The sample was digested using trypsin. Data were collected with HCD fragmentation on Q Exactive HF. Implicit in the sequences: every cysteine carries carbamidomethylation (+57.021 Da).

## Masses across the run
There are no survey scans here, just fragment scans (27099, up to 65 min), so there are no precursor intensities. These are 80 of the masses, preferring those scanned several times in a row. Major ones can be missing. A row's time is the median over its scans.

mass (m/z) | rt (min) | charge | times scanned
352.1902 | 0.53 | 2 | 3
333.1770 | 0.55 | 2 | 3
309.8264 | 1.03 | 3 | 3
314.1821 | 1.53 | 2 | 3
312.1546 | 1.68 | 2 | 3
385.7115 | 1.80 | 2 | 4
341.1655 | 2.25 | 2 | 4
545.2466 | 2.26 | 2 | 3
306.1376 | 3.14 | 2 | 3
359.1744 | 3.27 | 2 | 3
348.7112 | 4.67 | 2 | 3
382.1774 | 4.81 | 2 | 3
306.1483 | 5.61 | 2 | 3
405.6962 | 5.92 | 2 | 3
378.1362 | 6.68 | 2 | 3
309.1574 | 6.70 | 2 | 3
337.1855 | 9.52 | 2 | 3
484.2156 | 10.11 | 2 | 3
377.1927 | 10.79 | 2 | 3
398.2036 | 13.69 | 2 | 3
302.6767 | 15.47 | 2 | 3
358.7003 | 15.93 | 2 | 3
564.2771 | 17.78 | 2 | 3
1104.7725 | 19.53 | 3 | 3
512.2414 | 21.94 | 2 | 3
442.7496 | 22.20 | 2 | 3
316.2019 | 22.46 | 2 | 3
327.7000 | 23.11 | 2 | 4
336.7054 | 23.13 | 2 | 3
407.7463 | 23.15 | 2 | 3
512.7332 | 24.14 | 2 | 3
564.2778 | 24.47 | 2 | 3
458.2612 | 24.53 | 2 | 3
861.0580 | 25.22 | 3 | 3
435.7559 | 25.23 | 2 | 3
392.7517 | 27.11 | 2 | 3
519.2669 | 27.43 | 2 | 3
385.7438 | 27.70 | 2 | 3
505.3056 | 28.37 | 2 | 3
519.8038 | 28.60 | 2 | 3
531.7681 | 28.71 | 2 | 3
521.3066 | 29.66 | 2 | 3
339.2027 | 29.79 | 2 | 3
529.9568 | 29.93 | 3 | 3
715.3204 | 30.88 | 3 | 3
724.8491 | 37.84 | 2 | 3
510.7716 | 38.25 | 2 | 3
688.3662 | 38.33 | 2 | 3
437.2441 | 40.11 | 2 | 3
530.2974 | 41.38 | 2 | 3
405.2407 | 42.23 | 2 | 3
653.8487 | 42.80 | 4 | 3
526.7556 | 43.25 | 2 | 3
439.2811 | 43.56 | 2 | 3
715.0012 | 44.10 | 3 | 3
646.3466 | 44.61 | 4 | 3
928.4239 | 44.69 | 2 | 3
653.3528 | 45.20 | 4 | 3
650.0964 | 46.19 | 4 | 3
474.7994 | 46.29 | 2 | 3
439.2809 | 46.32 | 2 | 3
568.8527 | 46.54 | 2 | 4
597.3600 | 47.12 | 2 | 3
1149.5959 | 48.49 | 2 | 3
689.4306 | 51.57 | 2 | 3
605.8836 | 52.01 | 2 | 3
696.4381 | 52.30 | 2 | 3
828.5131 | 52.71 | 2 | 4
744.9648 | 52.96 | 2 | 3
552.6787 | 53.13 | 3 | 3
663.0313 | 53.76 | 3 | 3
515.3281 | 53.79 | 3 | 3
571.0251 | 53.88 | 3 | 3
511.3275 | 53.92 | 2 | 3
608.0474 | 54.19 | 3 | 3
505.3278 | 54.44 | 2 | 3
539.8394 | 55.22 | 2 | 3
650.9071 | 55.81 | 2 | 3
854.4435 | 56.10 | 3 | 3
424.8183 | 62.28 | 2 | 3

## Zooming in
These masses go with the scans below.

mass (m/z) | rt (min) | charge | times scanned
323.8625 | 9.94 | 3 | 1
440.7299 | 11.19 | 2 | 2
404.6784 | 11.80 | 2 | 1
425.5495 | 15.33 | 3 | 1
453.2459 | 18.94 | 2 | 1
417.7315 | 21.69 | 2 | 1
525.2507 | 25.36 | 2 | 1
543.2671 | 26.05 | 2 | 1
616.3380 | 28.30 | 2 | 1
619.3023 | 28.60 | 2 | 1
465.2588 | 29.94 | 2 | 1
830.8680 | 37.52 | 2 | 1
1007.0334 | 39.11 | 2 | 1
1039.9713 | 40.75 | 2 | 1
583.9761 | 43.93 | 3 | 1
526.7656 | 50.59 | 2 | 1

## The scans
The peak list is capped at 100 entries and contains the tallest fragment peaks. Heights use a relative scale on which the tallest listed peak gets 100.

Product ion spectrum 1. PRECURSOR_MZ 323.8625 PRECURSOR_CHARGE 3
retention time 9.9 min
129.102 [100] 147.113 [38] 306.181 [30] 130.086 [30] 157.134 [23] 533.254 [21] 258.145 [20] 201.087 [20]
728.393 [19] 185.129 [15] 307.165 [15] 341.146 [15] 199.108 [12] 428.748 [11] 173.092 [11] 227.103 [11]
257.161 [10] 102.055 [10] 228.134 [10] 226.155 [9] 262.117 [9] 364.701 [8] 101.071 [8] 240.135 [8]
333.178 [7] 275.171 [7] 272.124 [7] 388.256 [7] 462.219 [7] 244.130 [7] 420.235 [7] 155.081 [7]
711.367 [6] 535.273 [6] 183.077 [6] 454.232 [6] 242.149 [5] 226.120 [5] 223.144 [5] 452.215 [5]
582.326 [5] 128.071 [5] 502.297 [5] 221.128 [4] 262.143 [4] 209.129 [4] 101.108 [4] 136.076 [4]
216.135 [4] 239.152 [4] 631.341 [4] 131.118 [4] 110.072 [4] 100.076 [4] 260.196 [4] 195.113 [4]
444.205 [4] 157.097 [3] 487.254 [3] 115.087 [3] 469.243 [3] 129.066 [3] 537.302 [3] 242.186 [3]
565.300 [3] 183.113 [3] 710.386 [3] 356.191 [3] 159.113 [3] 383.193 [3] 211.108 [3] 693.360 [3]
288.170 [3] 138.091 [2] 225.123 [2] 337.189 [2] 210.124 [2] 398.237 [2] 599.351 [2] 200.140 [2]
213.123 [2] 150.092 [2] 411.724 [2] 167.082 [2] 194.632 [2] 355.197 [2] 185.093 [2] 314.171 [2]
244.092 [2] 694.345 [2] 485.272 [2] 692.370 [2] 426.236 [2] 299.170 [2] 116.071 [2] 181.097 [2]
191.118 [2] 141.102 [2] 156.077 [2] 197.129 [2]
Suggested sequence: IKPENLQK
Confidence: very strong, 99%
Other possibilities: none in contention
Peaks accounted for: 129.102 = y1-H2O | 147.113 = y1 | 130.086 = y1-NH3 | 258.145 = y2-NH3 | 728.393 = y6 | 307.165 = y5-H2O^2 | 341.146 = internal PEN | 428.748 = y7^2 | 257.161 = y2-H2O | 102.055 = imm(E) | 364.701 = y6^2 | 101.071 = imm(Q) | 275.171 = y2 | 388.256 = y3 | 420.235 = y7-NH3^2 | 711.367 = y6-NH3 | 454.232 = internal PENL | 582.326 = b5 | 502.297 = y4 | 101.108 = imm(K) | 631.341 = y5 | 469.243 = internal KPEN | 242.186 = b2 | 565.300 = b5-NH3 | 710.386 = y6-H2O | 356.191 = y6-NH3^2 | 138.091 = y2^2 | 337.189 = internal KPE-H2O | 194.632 = y3^2 | 355.197 = internal KPE | 485.272 = y4-NH3

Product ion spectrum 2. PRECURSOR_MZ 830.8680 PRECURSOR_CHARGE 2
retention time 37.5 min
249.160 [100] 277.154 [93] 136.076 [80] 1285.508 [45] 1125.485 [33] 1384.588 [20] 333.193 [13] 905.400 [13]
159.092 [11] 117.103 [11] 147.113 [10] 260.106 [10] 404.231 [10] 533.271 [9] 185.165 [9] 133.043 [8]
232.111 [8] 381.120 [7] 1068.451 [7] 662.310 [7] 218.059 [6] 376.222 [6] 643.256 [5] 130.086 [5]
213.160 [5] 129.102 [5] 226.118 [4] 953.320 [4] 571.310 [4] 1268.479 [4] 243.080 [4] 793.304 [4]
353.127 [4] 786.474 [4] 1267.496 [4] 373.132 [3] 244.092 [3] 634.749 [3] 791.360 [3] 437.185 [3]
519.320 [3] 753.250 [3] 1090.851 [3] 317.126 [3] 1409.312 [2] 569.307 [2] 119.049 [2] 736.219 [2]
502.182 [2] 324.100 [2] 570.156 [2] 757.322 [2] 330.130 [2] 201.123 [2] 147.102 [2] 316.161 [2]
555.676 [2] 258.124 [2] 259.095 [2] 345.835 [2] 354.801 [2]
Suggested sequence: YLVCGYNEEEAWK
Confidence: very strong, 99%
Other possibilities: none in contention
Peaks accounted for: 249.160 = a2 | 277.154 = b2 | 136.076 = imm(Y) | 1285.508 = y10 | 1125.485 = y9 | 1384.588 = y11 | 333.193 = y2 | 905.400 = y7 | 159.092 = imm(W) | 147.113 = y1 | 260.106 = internal VC | 404.231 = y3 | 533.271 = y4 | 185.165 = internal LV-CO | 133.043 = imm(C(cam)) | 232.111 = internal VC-CO | 381.120 = internal CGY | 1068.451 = y8 | 662.310 = y5 | 218.059 = internal CG | 376.222 = b3 | 643.256 = y10^2 | 130.086 = y1-NH3 | 213.160 = internal LV | 129.102 = y1-H2O | 1268.479 = y10-NH3 | 1267.496 = y10-H2O | 373.132 = internal NEE | 244.092 = internal NE | 634.749 = y10-NH3^2 | 791.360 = y6 | 317.126 = internal VCG | 330.130 = internal EEA | 316.161 = y2-NH3 | 258.124 = internal AW

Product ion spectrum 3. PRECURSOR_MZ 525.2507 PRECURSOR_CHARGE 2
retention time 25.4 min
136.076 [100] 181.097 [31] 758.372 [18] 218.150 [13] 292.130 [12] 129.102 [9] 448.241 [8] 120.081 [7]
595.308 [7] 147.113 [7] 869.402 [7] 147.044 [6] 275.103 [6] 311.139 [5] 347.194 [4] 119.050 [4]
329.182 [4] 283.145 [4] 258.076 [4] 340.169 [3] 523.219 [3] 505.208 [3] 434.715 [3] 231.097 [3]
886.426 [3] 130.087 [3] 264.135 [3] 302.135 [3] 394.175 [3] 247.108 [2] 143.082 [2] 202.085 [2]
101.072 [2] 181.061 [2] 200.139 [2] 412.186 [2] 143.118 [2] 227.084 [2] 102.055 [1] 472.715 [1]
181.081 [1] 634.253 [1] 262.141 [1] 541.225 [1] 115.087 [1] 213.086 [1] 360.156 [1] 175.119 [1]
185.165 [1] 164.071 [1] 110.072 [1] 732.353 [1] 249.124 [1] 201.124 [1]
Suggested sequence: YQYFTEAK
Confidence: very strong, 99%
Other possibilities: none in contention
Peaks accounted for: 136.076 = imm(Y) | 758.372 = y6 | 218.150 = y2 | 292.130 = b2 | 129.102 = y1-H2O | 448.241 = y4 | 120.081 = imm(F) | 595.308 = y5 | 147.113 = y1 | 869.402 = y7-NH3 | 275.103 = b2-NH3 | 311.139 = internal YF | 347.194 = y3 | 329.182 = y3-H2O | 283.145 = internal YF-CO | 434.715 = y7-H2O^2 | 231.097 = internal TE | 886.426 = y7 | 130.087 = y1-NH3 | 264.135 = a2 | 302.135 = internal TEA | 394.175 = internal YFT-H2O | 101.072 = imm(Q) | 200.139 = y2-H2O | 412.186 = internal YFT | 102.055 = imm(E) | 213.086 = internal TE-H2O | 249.124 = internal FT | 201.124 = y2-NH3

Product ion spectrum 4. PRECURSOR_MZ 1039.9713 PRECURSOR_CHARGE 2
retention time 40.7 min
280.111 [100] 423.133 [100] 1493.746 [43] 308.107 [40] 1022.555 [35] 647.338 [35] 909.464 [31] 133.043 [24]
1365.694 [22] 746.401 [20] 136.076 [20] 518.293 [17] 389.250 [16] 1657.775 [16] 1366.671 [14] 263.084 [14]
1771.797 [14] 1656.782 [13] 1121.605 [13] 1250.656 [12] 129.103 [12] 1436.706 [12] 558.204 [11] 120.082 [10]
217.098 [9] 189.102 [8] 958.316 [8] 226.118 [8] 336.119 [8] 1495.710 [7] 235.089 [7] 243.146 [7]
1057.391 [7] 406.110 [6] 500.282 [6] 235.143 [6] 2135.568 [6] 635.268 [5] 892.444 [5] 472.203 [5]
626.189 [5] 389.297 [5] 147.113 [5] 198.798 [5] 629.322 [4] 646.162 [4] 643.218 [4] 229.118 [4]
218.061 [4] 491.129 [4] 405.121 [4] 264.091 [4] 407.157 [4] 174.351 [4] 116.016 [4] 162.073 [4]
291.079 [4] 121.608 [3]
Suggested sequence: CFDYGADEVLYVEENKK
Confidence: very strong, 99%
Other possibilities: none in contention
Peaks accounted for: 280.111 = a2 | 423.133 = b3 | 1493.746 = y13 | 308.107 = b2 | 1022.555 = y8 | 647.338 = y5 | 909.464 = y7 | 133.043 = a1 | 1365.694 = y11 | 746.401 = y6 | 136.076 = imm(Y) | 518.293 = y4 | 389.250 = y3 | 1657.775 = y14 13C | 1656.782 = y14 | 1121.605 = y9 | 1250.656 = y10 | 129.103 = y1-H2O | 1436.706 = y12 | 120.082 = imm(F) | 958.316 = b8 | 336.119 = internal DYG | 243.146 = internal NK | 1057.391 = b9 | 500.282 = y4-H2O | 892.444 = y7-NH3 | 472.203 = internal VEEN | 147.113 = y1 | 629.322 = y5-H2O | 643.218 = b5 | 229.118 = internal EV | 405.121 = b3-H2O | 407.157 = internal DYGA

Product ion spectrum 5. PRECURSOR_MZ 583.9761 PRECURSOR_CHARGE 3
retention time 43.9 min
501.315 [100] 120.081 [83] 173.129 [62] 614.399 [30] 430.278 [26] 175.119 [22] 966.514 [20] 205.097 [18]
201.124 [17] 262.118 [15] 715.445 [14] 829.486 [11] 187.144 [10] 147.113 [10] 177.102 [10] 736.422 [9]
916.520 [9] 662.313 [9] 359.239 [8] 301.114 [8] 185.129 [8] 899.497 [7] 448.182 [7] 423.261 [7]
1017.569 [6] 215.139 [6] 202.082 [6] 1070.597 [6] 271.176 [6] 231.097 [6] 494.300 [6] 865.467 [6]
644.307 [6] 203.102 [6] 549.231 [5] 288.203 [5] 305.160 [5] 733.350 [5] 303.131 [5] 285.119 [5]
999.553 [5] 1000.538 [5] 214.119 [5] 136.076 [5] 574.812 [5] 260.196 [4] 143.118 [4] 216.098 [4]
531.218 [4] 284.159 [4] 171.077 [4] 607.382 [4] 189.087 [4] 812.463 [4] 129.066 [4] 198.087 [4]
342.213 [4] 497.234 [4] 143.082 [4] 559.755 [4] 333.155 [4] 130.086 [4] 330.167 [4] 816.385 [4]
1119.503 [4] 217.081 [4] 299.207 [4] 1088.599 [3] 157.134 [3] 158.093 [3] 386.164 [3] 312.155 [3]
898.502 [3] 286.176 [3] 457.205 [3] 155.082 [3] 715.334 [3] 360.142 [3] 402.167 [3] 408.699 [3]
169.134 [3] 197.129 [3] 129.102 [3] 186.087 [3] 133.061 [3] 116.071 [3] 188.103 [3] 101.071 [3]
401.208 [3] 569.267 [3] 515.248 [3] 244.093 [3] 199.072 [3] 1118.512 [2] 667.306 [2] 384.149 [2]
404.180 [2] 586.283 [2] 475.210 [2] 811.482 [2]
Suggested sequence: FGGADTLATSNTIAAAIR
Confidence: very strong, 99%
Other possibilities: none in contention
Peaks accounted for: 501.315 = y5 | 120.081 = imm(F) | 614.399 = y6 | 430.278 = y4 | 175.119 = y1 | 205.097 = b2 | 262.118 = b3 | 715.445 = y7 | 829.486 = y8 | 187.144 = internal TL-CO | 177.102 = a2 | 916.520 = y9 | 662.313 = b7 | 359.239 = y3 | 301.114 = internal GGAD | 185.129 = internal LA | 899.497 = y9-NH3 | 448.182 = b5 | 1017.569 = y10 | 215.139 = internal TL | 202.082 = internal SN | 1070.597 = y11-H2O | 271.176 = y2-NH3 | 644.307 = b7-H2O | 549.231 = b6 | 288.203 = y2 | 305.160 = a4 | 733.350 = b8 | 303.131 = internal TSN | 285.119 = internal TSN-H2O | 999.553 = y10-H2O | 1000.538 = y10-NH3 | 214.119 = internal AAA | 216.098 = internal NT | 531.218 = b6-H2O | 171.077 = internal TS-H2O | 189.087 = internal TS | 812.463 = y8-NH3 | 129.066 = internal GA | 198.087 = internal NT-H2O | 342.213 = y3-NH3 | 143.082 = internal AA | 333.155 = b4 | 330.167 = internal DTL | 816.385 = b9-H2O | 1119.503 = b12-NH3 | 217.081 = internal DT | 1088.599 = y11 | 157.134 = internal LA-CO | 158.093 = y1-NH3 | 312.155 = internal DTL-H2O | 898.502 = y9-H2O | 286.176 = internal TLA | 715.334 = b8-H2O | 197.129 = internal TL-H2O | 186.087 = internal GGA | 188.103 = internal NT-CO | 101.071 = internal GA-CO | 244.093 = internal GAD | 199.072 = internal DT-H2O | 1118.512 = b12-H2O | 404.180 = internal TSNT | 811.482 = y8-H2O

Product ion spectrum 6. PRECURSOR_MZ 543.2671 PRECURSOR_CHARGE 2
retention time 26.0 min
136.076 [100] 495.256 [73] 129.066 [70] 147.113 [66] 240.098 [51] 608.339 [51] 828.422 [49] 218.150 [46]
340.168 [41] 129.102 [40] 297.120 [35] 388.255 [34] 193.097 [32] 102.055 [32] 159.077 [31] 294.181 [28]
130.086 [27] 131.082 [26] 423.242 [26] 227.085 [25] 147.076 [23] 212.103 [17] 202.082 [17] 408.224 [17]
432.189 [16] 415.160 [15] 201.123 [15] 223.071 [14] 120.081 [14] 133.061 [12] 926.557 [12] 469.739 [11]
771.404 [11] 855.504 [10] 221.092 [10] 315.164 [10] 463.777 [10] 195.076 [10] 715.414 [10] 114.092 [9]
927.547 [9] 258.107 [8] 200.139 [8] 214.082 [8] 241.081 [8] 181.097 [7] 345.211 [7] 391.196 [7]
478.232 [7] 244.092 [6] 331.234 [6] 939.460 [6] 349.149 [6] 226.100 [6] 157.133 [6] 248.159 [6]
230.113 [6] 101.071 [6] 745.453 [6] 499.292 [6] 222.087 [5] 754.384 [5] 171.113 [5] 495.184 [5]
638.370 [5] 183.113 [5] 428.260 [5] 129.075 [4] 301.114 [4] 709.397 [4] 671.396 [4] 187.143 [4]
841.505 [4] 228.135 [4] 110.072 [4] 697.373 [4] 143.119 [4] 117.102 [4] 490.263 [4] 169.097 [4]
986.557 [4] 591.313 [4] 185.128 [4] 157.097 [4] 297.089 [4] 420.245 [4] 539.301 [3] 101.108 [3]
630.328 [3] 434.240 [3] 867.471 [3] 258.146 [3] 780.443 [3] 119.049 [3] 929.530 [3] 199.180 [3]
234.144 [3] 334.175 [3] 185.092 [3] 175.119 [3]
Suggested sequence: EQGYISNFK
Confidence: very strong, 99%
Other possibilities: none in contention
Peaks accounted for: 136.076 = imm(Y) | 495.256 = y4 | 147.113 = y1 | 240.098 = b2-H2O | 608.339 = y5 | 828.422 = y7 | 129.102 = y1-H2O | 297.120 = b3-H2O | 193.097 = internal GY-CO | 102.055 = a1 | 294.181 = y2 | 130.086 = y1-NH3 | 202.082 = internal SN | 408.224 = y3 | 201.123 = internal IS | 120.081 = imm(F) | 469.739 = y8-H2O^2 | 771.404 = y6 | 221.092 = internal GY | 315.164 = internal ISN | 258.107 = b2 | 241.081 = b2-NH3 | 391.196 = y3-NH3 | 478.232 = y4-NH3 | 939.460 = y8-NH3 | 349.149 = internal QGY | 230.113 = a2 | 101.071 = imm(Q) | 754.384 = y6-NH3 | 183.113 = internal IS-H2O | 591.313 = y5-NH3 | 101.108 = imm(K) | 334.175 = internal GYI

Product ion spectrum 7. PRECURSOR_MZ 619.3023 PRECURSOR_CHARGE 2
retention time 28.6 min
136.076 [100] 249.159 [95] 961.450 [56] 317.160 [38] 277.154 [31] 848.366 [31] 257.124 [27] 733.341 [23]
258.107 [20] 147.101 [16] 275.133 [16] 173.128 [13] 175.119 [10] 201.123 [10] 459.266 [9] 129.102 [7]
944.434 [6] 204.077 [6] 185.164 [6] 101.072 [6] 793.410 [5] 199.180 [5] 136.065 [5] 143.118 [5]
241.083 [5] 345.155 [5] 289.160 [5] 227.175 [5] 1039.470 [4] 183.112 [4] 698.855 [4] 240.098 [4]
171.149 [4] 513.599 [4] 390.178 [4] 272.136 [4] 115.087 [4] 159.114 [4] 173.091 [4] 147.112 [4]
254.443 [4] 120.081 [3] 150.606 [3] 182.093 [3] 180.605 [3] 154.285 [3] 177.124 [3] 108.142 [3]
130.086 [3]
Suggested sequence: YILDNCGINR
Confidence: very strong, 99%
Other possibilities: none in contention
Peaks accounted for: 136.076 = imm(Y) | 249.159 = a2 | 961.450 = y8 | 277.154 = b2 | 848.366 = y7 | 733.341 = y6 | 175.119 = y1 | 459.266 = y4 | 944.434 = y8-NH3 | 199.180 = internal IL-CO | 289.160 = y2 | 227.175 = internal IL | 272.136 = y2-NH3

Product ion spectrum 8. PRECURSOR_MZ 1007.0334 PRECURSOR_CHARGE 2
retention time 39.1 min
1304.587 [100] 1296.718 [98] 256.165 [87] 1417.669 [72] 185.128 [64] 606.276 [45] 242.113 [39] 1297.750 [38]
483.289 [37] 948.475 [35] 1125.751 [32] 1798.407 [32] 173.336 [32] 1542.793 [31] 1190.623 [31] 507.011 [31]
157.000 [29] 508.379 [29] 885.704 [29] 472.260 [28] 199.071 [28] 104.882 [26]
Suggested sequence: AIAIAGVIGGQNTQIDNETK
Confidence: strong, 90%
Other possibilities: none in contention
Peaks accounted for: 1304.587 = y12 | 256.165 = b3 | 1417.669 = y13 | 185.128 = b2 | 606.276 = y5 | 948.475 = y8

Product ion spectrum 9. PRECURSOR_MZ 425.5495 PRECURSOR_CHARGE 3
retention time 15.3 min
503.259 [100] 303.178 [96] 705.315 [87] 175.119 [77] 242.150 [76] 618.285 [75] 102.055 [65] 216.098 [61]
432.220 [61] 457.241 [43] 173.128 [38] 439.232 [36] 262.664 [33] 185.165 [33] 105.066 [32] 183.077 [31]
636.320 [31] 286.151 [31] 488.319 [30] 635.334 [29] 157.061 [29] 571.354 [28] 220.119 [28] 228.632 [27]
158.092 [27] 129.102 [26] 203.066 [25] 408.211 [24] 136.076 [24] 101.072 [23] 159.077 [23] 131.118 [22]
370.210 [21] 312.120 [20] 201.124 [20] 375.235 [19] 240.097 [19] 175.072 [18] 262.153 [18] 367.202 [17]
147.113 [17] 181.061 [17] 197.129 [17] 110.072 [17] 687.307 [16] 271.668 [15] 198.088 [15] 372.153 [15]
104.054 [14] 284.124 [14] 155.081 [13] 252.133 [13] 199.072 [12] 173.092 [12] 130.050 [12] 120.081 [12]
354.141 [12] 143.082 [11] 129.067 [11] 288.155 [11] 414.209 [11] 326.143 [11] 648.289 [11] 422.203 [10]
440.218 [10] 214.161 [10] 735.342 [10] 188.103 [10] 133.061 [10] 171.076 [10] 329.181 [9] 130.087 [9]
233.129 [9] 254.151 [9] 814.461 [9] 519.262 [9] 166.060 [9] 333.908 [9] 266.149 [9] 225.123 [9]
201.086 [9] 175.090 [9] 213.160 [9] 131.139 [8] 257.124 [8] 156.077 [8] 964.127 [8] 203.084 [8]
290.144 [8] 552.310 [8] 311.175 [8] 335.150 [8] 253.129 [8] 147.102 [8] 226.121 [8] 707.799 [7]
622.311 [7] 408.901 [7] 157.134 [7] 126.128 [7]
Suggested sequence: LQQSISDAEQR
Confidence: very strong, 99%
Other possibilities: none in contention
Peaks accounted for: 503.259 = y4 | 303.178 = y2 | 705.315 = y6 | 175.119 = y1 | 242.150 = b2 | 618.285 = y5 | 102.055 = imm(E) | 432.220 = y3 | 457.241 = b4 | 439.232 = b4-H2O | 286.151 = y2-NH3 | 158.092 = y1-NH3 | 101.072 = imm(Q) | 370.210 = b3 | 687.307 = y6-H2O | 252.133 = y4^2 | 288.155 = internal SIS | 414.209 = y3-H2O | 440.218 = b4-NH3 | 329.181 = internal QSI | 225.123 = b2-NH3 | 552.310 = b5-H2O | 311.175 = internal QSI-H2O

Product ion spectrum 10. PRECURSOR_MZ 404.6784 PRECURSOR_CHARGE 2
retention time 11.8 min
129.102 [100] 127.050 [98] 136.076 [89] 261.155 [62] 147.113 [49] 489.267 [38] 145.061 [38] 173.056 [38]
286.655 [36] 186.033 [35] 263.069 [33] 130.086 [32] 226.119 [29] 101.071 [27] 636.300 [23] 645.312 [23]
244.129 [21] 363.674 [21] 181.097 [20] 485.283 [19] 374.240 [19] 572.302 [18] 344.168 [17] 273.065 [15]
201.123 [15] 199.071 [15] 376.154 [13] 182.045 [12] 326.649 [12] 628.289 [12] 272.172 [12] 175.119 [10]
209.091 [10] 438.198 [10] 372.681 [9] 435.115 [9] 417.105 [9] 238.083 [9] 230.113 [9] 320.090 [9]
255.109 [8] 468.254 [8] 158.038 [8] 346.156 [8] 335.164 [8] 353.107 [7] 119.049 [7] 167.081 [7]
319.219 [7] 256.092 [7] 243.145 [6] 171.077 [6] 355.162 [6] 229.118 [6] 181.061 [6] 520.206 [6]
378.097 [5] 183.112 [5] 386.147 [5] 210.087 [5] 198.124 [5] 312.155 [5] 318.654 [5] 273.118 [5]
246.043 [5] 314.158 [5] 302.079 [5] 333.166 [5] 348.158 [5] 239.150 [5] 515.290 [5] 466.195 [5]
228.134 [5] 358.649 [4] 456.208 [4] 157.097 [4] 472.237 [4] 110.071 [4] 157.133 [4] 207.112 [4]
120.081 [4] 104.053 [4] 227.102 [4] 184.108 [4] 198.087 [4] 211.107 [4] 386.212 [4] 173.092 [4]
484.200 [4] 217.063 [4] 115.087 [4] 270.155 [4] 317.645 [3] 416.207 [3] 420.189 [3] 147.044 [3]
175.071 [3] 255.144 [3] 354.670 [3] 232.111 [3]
Suggested sequence: GDM[Oxidation]DINK
Confidence: very strong, 99%
Other possibilities: none in contention
Peaks accounted for: 129.102 = y1-H2O | 261.155 = y2 | 147.113 = y1 | 489.267 = y4 | 145.061 = a2 | 173.056 = b2 | 286.655 = y5-CH4SO^2 | 130.086 = y1-NH3 | 636.300 = y5 | 244.129 = y2-NH3 | 374.240 = y3 | 572.302 = y5-CH4SO | 376.154 = internal M[Oxidation]DI | 372.681 = precursor-CH4SO^2 | 435.115 = b4 | 417.105 = b4-H2O | 320.090 = b3 | 256.092 = b3-CH4SO | 243.145 = y2-H2O | 378.097 = internal DM[Oxidation]D | 318.654 = y5^2 | 302.079 = b3-H2O | 472.237 = y4-NH3 | 104.053 = imm(M) | 484.200 = b5-CH4SO

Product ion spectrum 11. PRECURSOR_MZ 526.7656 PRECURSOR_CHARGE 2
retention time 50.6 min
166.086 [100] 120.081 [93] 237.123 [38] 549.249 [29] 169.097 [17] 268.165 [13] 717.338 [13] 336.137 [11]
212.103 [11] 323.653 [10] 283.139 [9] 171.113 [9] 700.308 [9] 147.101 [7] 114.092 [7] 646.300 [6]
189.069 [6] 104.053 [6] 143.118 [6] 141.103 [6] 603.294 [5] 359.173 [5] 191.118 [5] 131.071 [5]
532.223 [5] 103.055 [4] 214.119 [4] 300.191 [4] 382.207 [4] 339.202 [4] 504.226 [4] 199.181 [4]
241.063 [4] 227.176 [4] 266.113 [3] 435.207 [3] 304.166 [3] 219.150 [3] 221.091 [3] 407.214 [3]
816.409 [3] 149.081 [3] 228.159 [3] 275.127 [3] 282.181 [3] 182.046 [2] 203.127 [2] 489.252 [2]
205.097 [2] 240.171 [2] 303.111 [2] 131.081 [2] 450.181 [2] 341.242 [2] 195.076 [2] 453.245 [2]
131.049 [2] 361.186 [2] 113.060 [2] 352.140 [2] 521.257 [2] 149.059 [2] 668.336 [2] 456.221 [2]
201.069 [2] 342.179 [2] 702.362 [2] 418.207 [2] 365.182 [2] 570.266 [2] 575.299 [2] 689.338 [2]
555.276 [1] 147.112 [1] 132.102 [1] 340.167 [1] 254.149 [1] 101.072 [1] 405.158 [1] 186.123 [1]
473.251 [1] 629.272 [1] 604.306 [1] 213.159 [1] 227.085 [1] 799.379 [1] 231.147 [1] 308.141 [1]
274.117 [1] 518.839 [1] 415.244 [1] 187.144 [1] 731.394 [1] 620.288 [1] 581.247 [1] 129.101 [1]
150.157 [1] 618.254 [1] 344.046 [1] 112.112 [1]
Suggested sequence: MGFVNPAVAF
Confidence: very strong, 99%
Other possibilities: none in contention
Peaks accounted for: 166.086 = y1 | 120.081 = imm(F) | 237.123 = y2 | 549.249 = b5 | 169.097 = internal PA | 268.165 = internal PAV | 717.338 = b7 | 336.137 = b3 | 212.103 = internal NP | 283.139 = internal NPA | 171.113 = internal AV | 700.308 = b7-NH3 | 646.300 = b6 | 189.069 = b2 | 104.053 = imm(M) | 143.118 = internal AV-CO | 141.103 = internal PA-CO | 532.223 = b5-NH3 | 214.119 = internal VN | 382.207 = internal VNPA | 339.202 = internal PAVA | 435.207 = b4 | 304.166 = internal GFV | 407.214 = a4 | 816.409 = b8 | 205.097 = internal GF | 361.186 = internal FVN | 521.257 = a5 | 418.207 = internal GFVN | 186.123 = internal VN-CO | 629.272 = b6-NH3 | 799.379 = b8-NH3 | 308.141 = a3

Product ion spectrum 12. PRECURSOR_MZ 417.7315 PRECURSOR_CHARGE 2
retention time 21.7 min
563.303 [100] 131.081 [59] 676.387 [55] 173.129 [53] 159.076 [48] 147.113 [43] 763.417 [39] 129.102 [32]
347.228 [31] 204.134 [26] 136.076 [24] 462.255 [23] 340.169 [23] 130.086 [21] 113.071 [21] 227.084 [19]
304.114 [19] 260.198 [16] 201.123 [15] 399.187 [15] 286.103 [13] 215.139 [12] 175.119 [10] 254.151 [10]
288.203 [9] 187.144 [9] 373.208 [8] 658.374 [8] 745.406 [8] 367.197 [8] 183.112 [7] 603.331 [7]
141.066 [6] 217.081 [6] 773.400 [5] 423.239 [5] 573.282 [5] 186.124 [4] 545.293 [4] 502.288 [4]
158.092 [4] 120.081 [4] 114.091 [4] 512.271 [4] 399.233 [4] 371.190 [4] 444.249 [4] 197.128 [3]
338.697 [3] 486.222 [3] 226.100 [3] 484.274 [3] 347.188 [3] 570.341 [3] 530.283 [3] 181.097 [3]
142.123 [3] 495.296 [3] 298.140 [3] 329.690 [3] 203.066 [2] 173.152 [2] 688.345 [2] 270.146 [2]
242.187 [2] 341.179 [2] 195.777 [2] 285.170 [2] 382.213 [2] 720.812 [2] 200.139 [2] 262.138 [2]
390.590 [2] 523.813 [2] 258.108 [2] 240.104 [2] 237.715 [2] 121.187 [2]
Suggested sequence: ASLTDSLK
Confidence: very strong, 99%
Other possibilities: none in contention
Peaks accounted for: 563.303 = y5 | 131.081 = a2 | 676.387 = y6 | 173.129 = internal SL-CO | 159.076 = b2 | 147.113 = y1 | 763.417 = y7 | 129.102 = y1-H2O | 347.228 = y3 | 462.255 = y4 | 130.086 = y1-NH3 | 304.114 = internal TDS | 260.198 = y2 | 201.123 = internal SL | 286.103 = internal TDS-H2O | 215.139 = internal LT | 254.151 = b3-H2O | 187.144 = internal LT-CO | 373.208 = b4 | 658.374 = y6-H2O | 745.406 = y7-H2O | 183.112 = internal SL-H2O | 141.066 = b2-H2O | 217.081 = internal TD | 545.293 = y5-H2O | 444.249 = y4-H2O | 197.128 = internal LT-H2O | 338.697 = y6^2 | 329.690 = y6-H2O^2 | 203.066 = internal DS | 688.345 = b7 | 242.187 = y2-H2O | 382.213 = y7^2

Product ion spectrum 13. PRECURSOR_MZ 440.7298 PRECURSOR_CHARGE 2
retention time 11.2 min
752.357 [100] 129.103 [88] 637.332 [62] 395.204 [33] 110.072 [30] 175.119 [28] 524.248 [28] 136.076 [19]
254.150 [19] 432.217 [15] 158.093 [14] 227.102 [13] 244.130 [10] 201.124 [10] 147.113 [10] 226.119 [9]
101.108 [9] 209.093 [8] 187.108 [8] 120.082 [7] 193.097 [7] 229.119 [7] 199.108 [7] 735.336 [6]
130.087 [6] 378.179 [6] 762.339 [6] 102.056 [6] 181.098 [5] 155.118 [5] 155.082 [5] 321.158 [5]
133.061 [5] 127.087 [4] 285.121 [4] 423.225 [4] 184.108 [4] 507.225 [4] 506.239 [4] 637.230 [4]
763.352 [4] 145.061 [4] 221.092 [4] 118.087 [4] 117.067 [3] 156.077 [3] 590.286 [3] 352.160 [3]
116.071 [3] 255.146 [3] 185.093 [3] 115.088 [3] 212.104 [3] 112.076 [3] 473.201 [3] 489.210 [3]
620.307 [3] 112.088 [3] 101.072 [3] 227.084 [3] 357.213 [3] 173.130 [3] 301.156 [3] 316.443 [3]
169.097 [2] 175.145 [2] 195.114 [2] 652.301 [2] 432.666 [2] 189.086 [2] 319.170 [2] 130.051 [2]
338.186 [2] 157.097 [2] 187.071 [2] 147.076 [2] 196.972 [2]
Suggested sequence: KDLEGYR
Confidence: very strong, 99%
Other possibilities: none in contention
Peaks accounted for: 752.357 = y6 | 637.332 = y5 | 395.204 = y3 | 175.119 = y1 | 524.248 = y4 | 136.076 = imm(Y) | 432.217 = precursor-NH3^2 | 158.093 = y1-NH3 | 227.102 = b2-NH3 | 244.130 = b2 | 201.124 = internal DL-CO | 226.119 = b2-H2O | 101.108 = a1 | 193.097 = internal GY-CO | 229.119 = internal DL | 735.336 = y6-NH3 | 378.179 = y3-NH3 | 102.056 = imm(E) | 321.158 = y2-NH3 | 507.225 = y4-NH3 | 506.239 = y4-H2O | 221.092 = internal GY | 620.307 = y5-NH3 | 112.088 = imm(R-NH3) | 357.213 = b3 | 319.170 = y5^2 | 338.186 = y2 | 187.071 = internal EG

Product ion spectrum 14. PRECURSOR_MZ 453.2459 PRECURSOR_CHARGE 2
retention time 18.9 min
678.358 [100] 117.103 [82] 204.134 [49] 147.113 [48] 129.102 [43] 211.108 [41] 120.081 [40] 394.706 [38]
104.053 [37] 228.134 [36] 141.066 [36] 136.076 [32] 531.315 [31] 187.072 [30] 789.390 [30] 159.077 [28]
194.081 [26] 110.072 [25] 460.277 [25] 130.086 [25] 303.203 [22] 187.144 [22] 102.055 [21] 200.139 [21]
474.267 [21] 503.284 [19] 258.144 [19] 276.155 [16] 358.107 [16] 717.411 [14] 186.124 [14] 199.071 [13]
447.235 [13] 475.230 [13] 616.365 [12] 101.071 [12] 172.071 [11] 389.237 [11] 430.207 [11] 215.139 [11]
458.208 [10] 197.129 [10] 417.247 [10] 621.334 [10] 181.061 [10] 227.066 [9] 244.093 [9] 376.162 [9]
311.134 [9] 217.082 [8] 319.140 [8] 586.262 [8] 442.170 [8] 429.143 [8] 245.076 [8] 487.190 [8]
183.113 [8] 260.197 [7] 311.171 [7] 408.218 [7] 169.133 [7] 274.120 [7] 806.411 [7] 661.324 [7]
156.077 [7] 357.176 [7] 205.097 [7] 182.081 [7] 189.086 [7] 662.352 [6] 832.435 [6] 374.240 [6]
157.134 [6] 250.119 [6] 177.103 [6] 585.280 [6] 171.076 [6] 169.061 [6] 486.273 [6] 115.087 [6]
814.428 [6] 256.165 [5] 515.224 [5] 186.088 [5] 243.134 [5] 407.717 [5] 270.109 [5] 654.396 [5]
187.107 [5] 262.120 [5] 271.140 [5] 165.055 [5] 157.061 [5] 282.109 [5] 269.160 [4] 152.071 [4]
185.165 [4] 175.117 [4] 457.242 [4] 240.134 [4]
Suggested sequence: VQGFGNVGK
Confidence: very strong, 99%
Other possibilities: none in contention
Peaks accounted for: 678.358 = y7 | 204.134 = y2 | 147.113 = y1 | 129.102 = y1-H2O | 211.108 = b2-NH3 | 120.081 = imm(F) | 228.134 = b2 | 789.390 = y8-NH3 | 130.086 = y1-NH3 | 303.203 = y3 | 200.139 = a2 | 474.267 = y5 | 186.124 = y2-H2O | 101.071 = imm(Q) | 417.247 = y4 | 621.334 = y6 | 376.162 = internal GFGN | 319.140 = internal FGN | 586.262 = b6-NH3 | 311.171 = y6^2 | 806.411 = y8 | 661.324 = y7-NH3 | 585.280 = b6-H2O | 187.107 = y2-NH3 | 262.120 = internal GFG | 271.140 = internal GNV | 457.242 = y5-NH3

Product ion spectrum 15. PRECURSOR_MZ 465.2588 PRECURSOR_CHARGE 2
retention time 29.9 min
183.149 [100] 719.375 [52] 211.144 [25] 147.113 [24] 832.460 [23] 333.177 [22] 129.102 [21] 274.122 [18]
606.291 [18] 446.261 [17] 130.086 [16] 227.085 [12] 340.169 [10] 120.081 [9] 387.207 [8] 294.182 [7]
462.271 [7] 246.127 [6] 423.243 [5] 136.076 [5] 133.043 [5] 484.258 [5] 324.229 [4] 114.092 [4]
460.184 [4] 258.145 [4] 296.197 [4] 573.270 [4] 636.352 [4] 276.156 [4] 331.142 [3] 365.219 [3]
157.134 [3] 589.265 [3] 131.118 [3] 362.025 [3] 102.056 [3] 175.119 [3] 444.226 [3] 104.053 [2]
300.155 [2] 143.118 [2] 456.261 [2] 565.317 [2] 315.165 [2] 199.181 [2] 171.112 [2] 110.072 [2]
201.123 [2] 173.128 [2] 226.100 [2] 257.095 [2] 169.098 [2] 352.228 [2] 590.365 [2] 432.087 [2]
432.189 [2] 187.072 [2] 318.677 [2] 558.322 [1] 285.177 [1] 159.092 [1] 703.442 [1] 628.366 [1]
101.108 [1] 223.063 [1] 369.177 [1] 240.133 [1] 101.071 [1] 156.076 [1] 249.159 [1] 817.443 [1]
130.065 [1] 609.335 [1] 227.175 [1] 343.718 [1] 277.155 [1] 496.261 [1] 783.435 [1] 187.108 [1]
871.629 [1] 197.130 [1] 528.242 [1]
Suggested sequence: PILCIGEK
Confidence: very strong, 99%
Other possibilities: none in contention
Peaks accounted for: 183.149 = a2 | 719.375 = y6 | 211.144 = b2 | 147.113 = y1 | 832.460 = y7 | 333.177 = y3 | 129.102 = y1-H2O | 274.122 = internal LC | 606.291 = y5 | 446.261 = y4 | 130.086 = y1-NH3 | 387.207 = internal ILC | 246.127 = internal LC-CO | 133.043 = imm(C(cam)) | 484.258 = b4 | 324.229 = b3 | 460.184 = internal CIGE | 258.145 = y2-H2O | 636.352 = b6-H2O | 276.156 = y2 | 331.142 = internal CIG | 589.265 = y5-NH3 | 102.056 = imm(E) | 444.226 = internal LCIG | 300.155 = internal IGE | 143.118 = internal IG-CO | 456.261 = a4 | 315.165 = y3-H2O | 199.181 = internal IL-CO | 171.112 = internal IG | 187.072 = internal GE | 101.108 = imm(K) | 227.175 = internal IL

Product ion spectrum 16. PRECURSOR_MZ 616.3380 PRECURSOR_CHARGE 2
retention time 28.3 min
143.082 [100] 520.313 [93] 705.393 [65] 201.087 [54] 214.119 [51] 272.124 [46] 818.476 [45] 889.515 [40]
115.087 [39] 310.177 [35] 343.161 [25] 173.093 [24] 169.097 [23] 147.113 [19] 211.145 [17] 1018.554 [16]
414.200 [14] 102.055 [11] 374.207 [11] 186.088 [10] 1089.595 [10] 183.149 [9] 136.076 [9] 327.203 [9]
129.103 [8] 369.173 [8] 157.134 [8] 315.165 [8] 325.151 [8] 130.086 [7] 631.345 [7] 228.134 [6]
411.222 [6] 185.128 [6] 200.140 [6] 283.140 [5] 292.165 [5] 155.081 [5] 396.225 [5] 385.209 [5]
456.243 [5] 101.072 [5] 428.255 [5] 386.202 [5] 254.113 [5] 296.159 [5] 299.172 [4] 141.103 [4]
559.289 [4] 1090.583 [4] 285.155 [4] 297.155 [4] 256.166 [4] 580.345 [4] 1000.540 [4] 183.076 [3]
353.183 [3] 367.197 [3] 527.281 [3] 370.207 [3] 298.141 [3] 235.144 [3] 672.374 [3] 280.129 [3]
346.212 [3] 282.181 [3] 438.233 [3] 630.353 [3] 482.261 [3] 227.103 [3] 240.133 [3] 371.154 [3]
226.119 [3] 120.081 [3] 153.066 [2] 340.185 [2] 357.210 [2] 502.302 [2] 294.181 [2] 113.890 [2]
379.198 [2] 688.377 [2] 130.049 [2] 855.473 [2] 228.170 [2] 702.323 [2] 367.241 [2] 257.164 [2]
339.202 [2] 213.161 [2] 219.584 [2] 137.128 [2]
Suggested sequence: AAAEALGQPLYK
Confidence: very strong, 99%
Other possibilities: none in contention
Peaks accounted for: 143.082 = b2 | 520.313 = y4 | 705.393 = y6 | 201.087 = internal AE | 214.119 = b3 | 272.124 = internal AAE | 818.476 = y7 | 889.515 = y8 | 115.087 = a2 | 310.177 = y2 | 343.161 = b4 | 173.093 = internal AE-CO | 147.113 = y1 | 211.145 = internal PL | 1018.554 = y9 | 414.200 = b5 | 102.055 = imm(E) | 374.207 = internal PLY | 186.088 = internal GQ | 1089.595 = y10 | 183.149 = internal PL-CO | 136.076 = imm(Y) | 129.103 = y1-H2O | 157.134 = internal AL-CO | 315.165 = a4 | 325.151 = b4-H2O | 130.086 = y1-NH3 | 631.345 = y5-NH3 | 185.128 = internal AL | 283.140 = internal GQP | 292.165 = y2-H2O | 396.225 = internal LGQP | 385.209 = internal AEAL | 101.072 = imm(Q) | 386.202 = a5 | 254.113 = internal AAE-H2O | 299.172 = internal LGQ | 1000.540 = y9-H2O | 183.076 = internal AE-H2O | 527.281 = b6 | 370.207 = internal ALGQ | 226.119 = internal QP | 502.302 = y4-H2O | 339.202 = internal QPL

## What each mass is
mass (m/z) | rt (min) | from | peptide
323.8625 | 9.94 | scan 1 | IKPENLQK
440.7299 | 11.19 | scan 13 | KDLEGYR
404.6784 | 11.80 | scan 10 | GDM[Oxidation]DINK
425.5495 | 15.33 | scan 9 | LQQSISDAEQR
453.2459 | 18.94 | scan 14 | VQGFGNVGK
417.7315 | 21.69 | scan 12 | ASLTDSLK
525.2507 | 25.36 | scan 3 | YQYFTEAK
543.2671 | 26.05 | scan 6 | EQGYISNFK
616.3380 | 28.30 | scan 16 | AAAEALGQPLYK
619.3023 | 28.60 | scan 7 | YILDNCGINR
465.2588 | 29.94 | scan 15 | PILCIGEK
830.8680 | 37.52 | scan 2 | YLVCGYNEEEAWK
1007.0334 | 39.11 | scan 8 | AIAIAGVIGGQNTQIDNETK
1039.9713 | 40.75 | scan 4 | CFDYGADEVLYVEENKK
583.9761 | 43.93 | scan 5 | FGGADTLATSNTIAAAIR
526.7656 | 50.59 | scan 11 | MGFVNPAVAF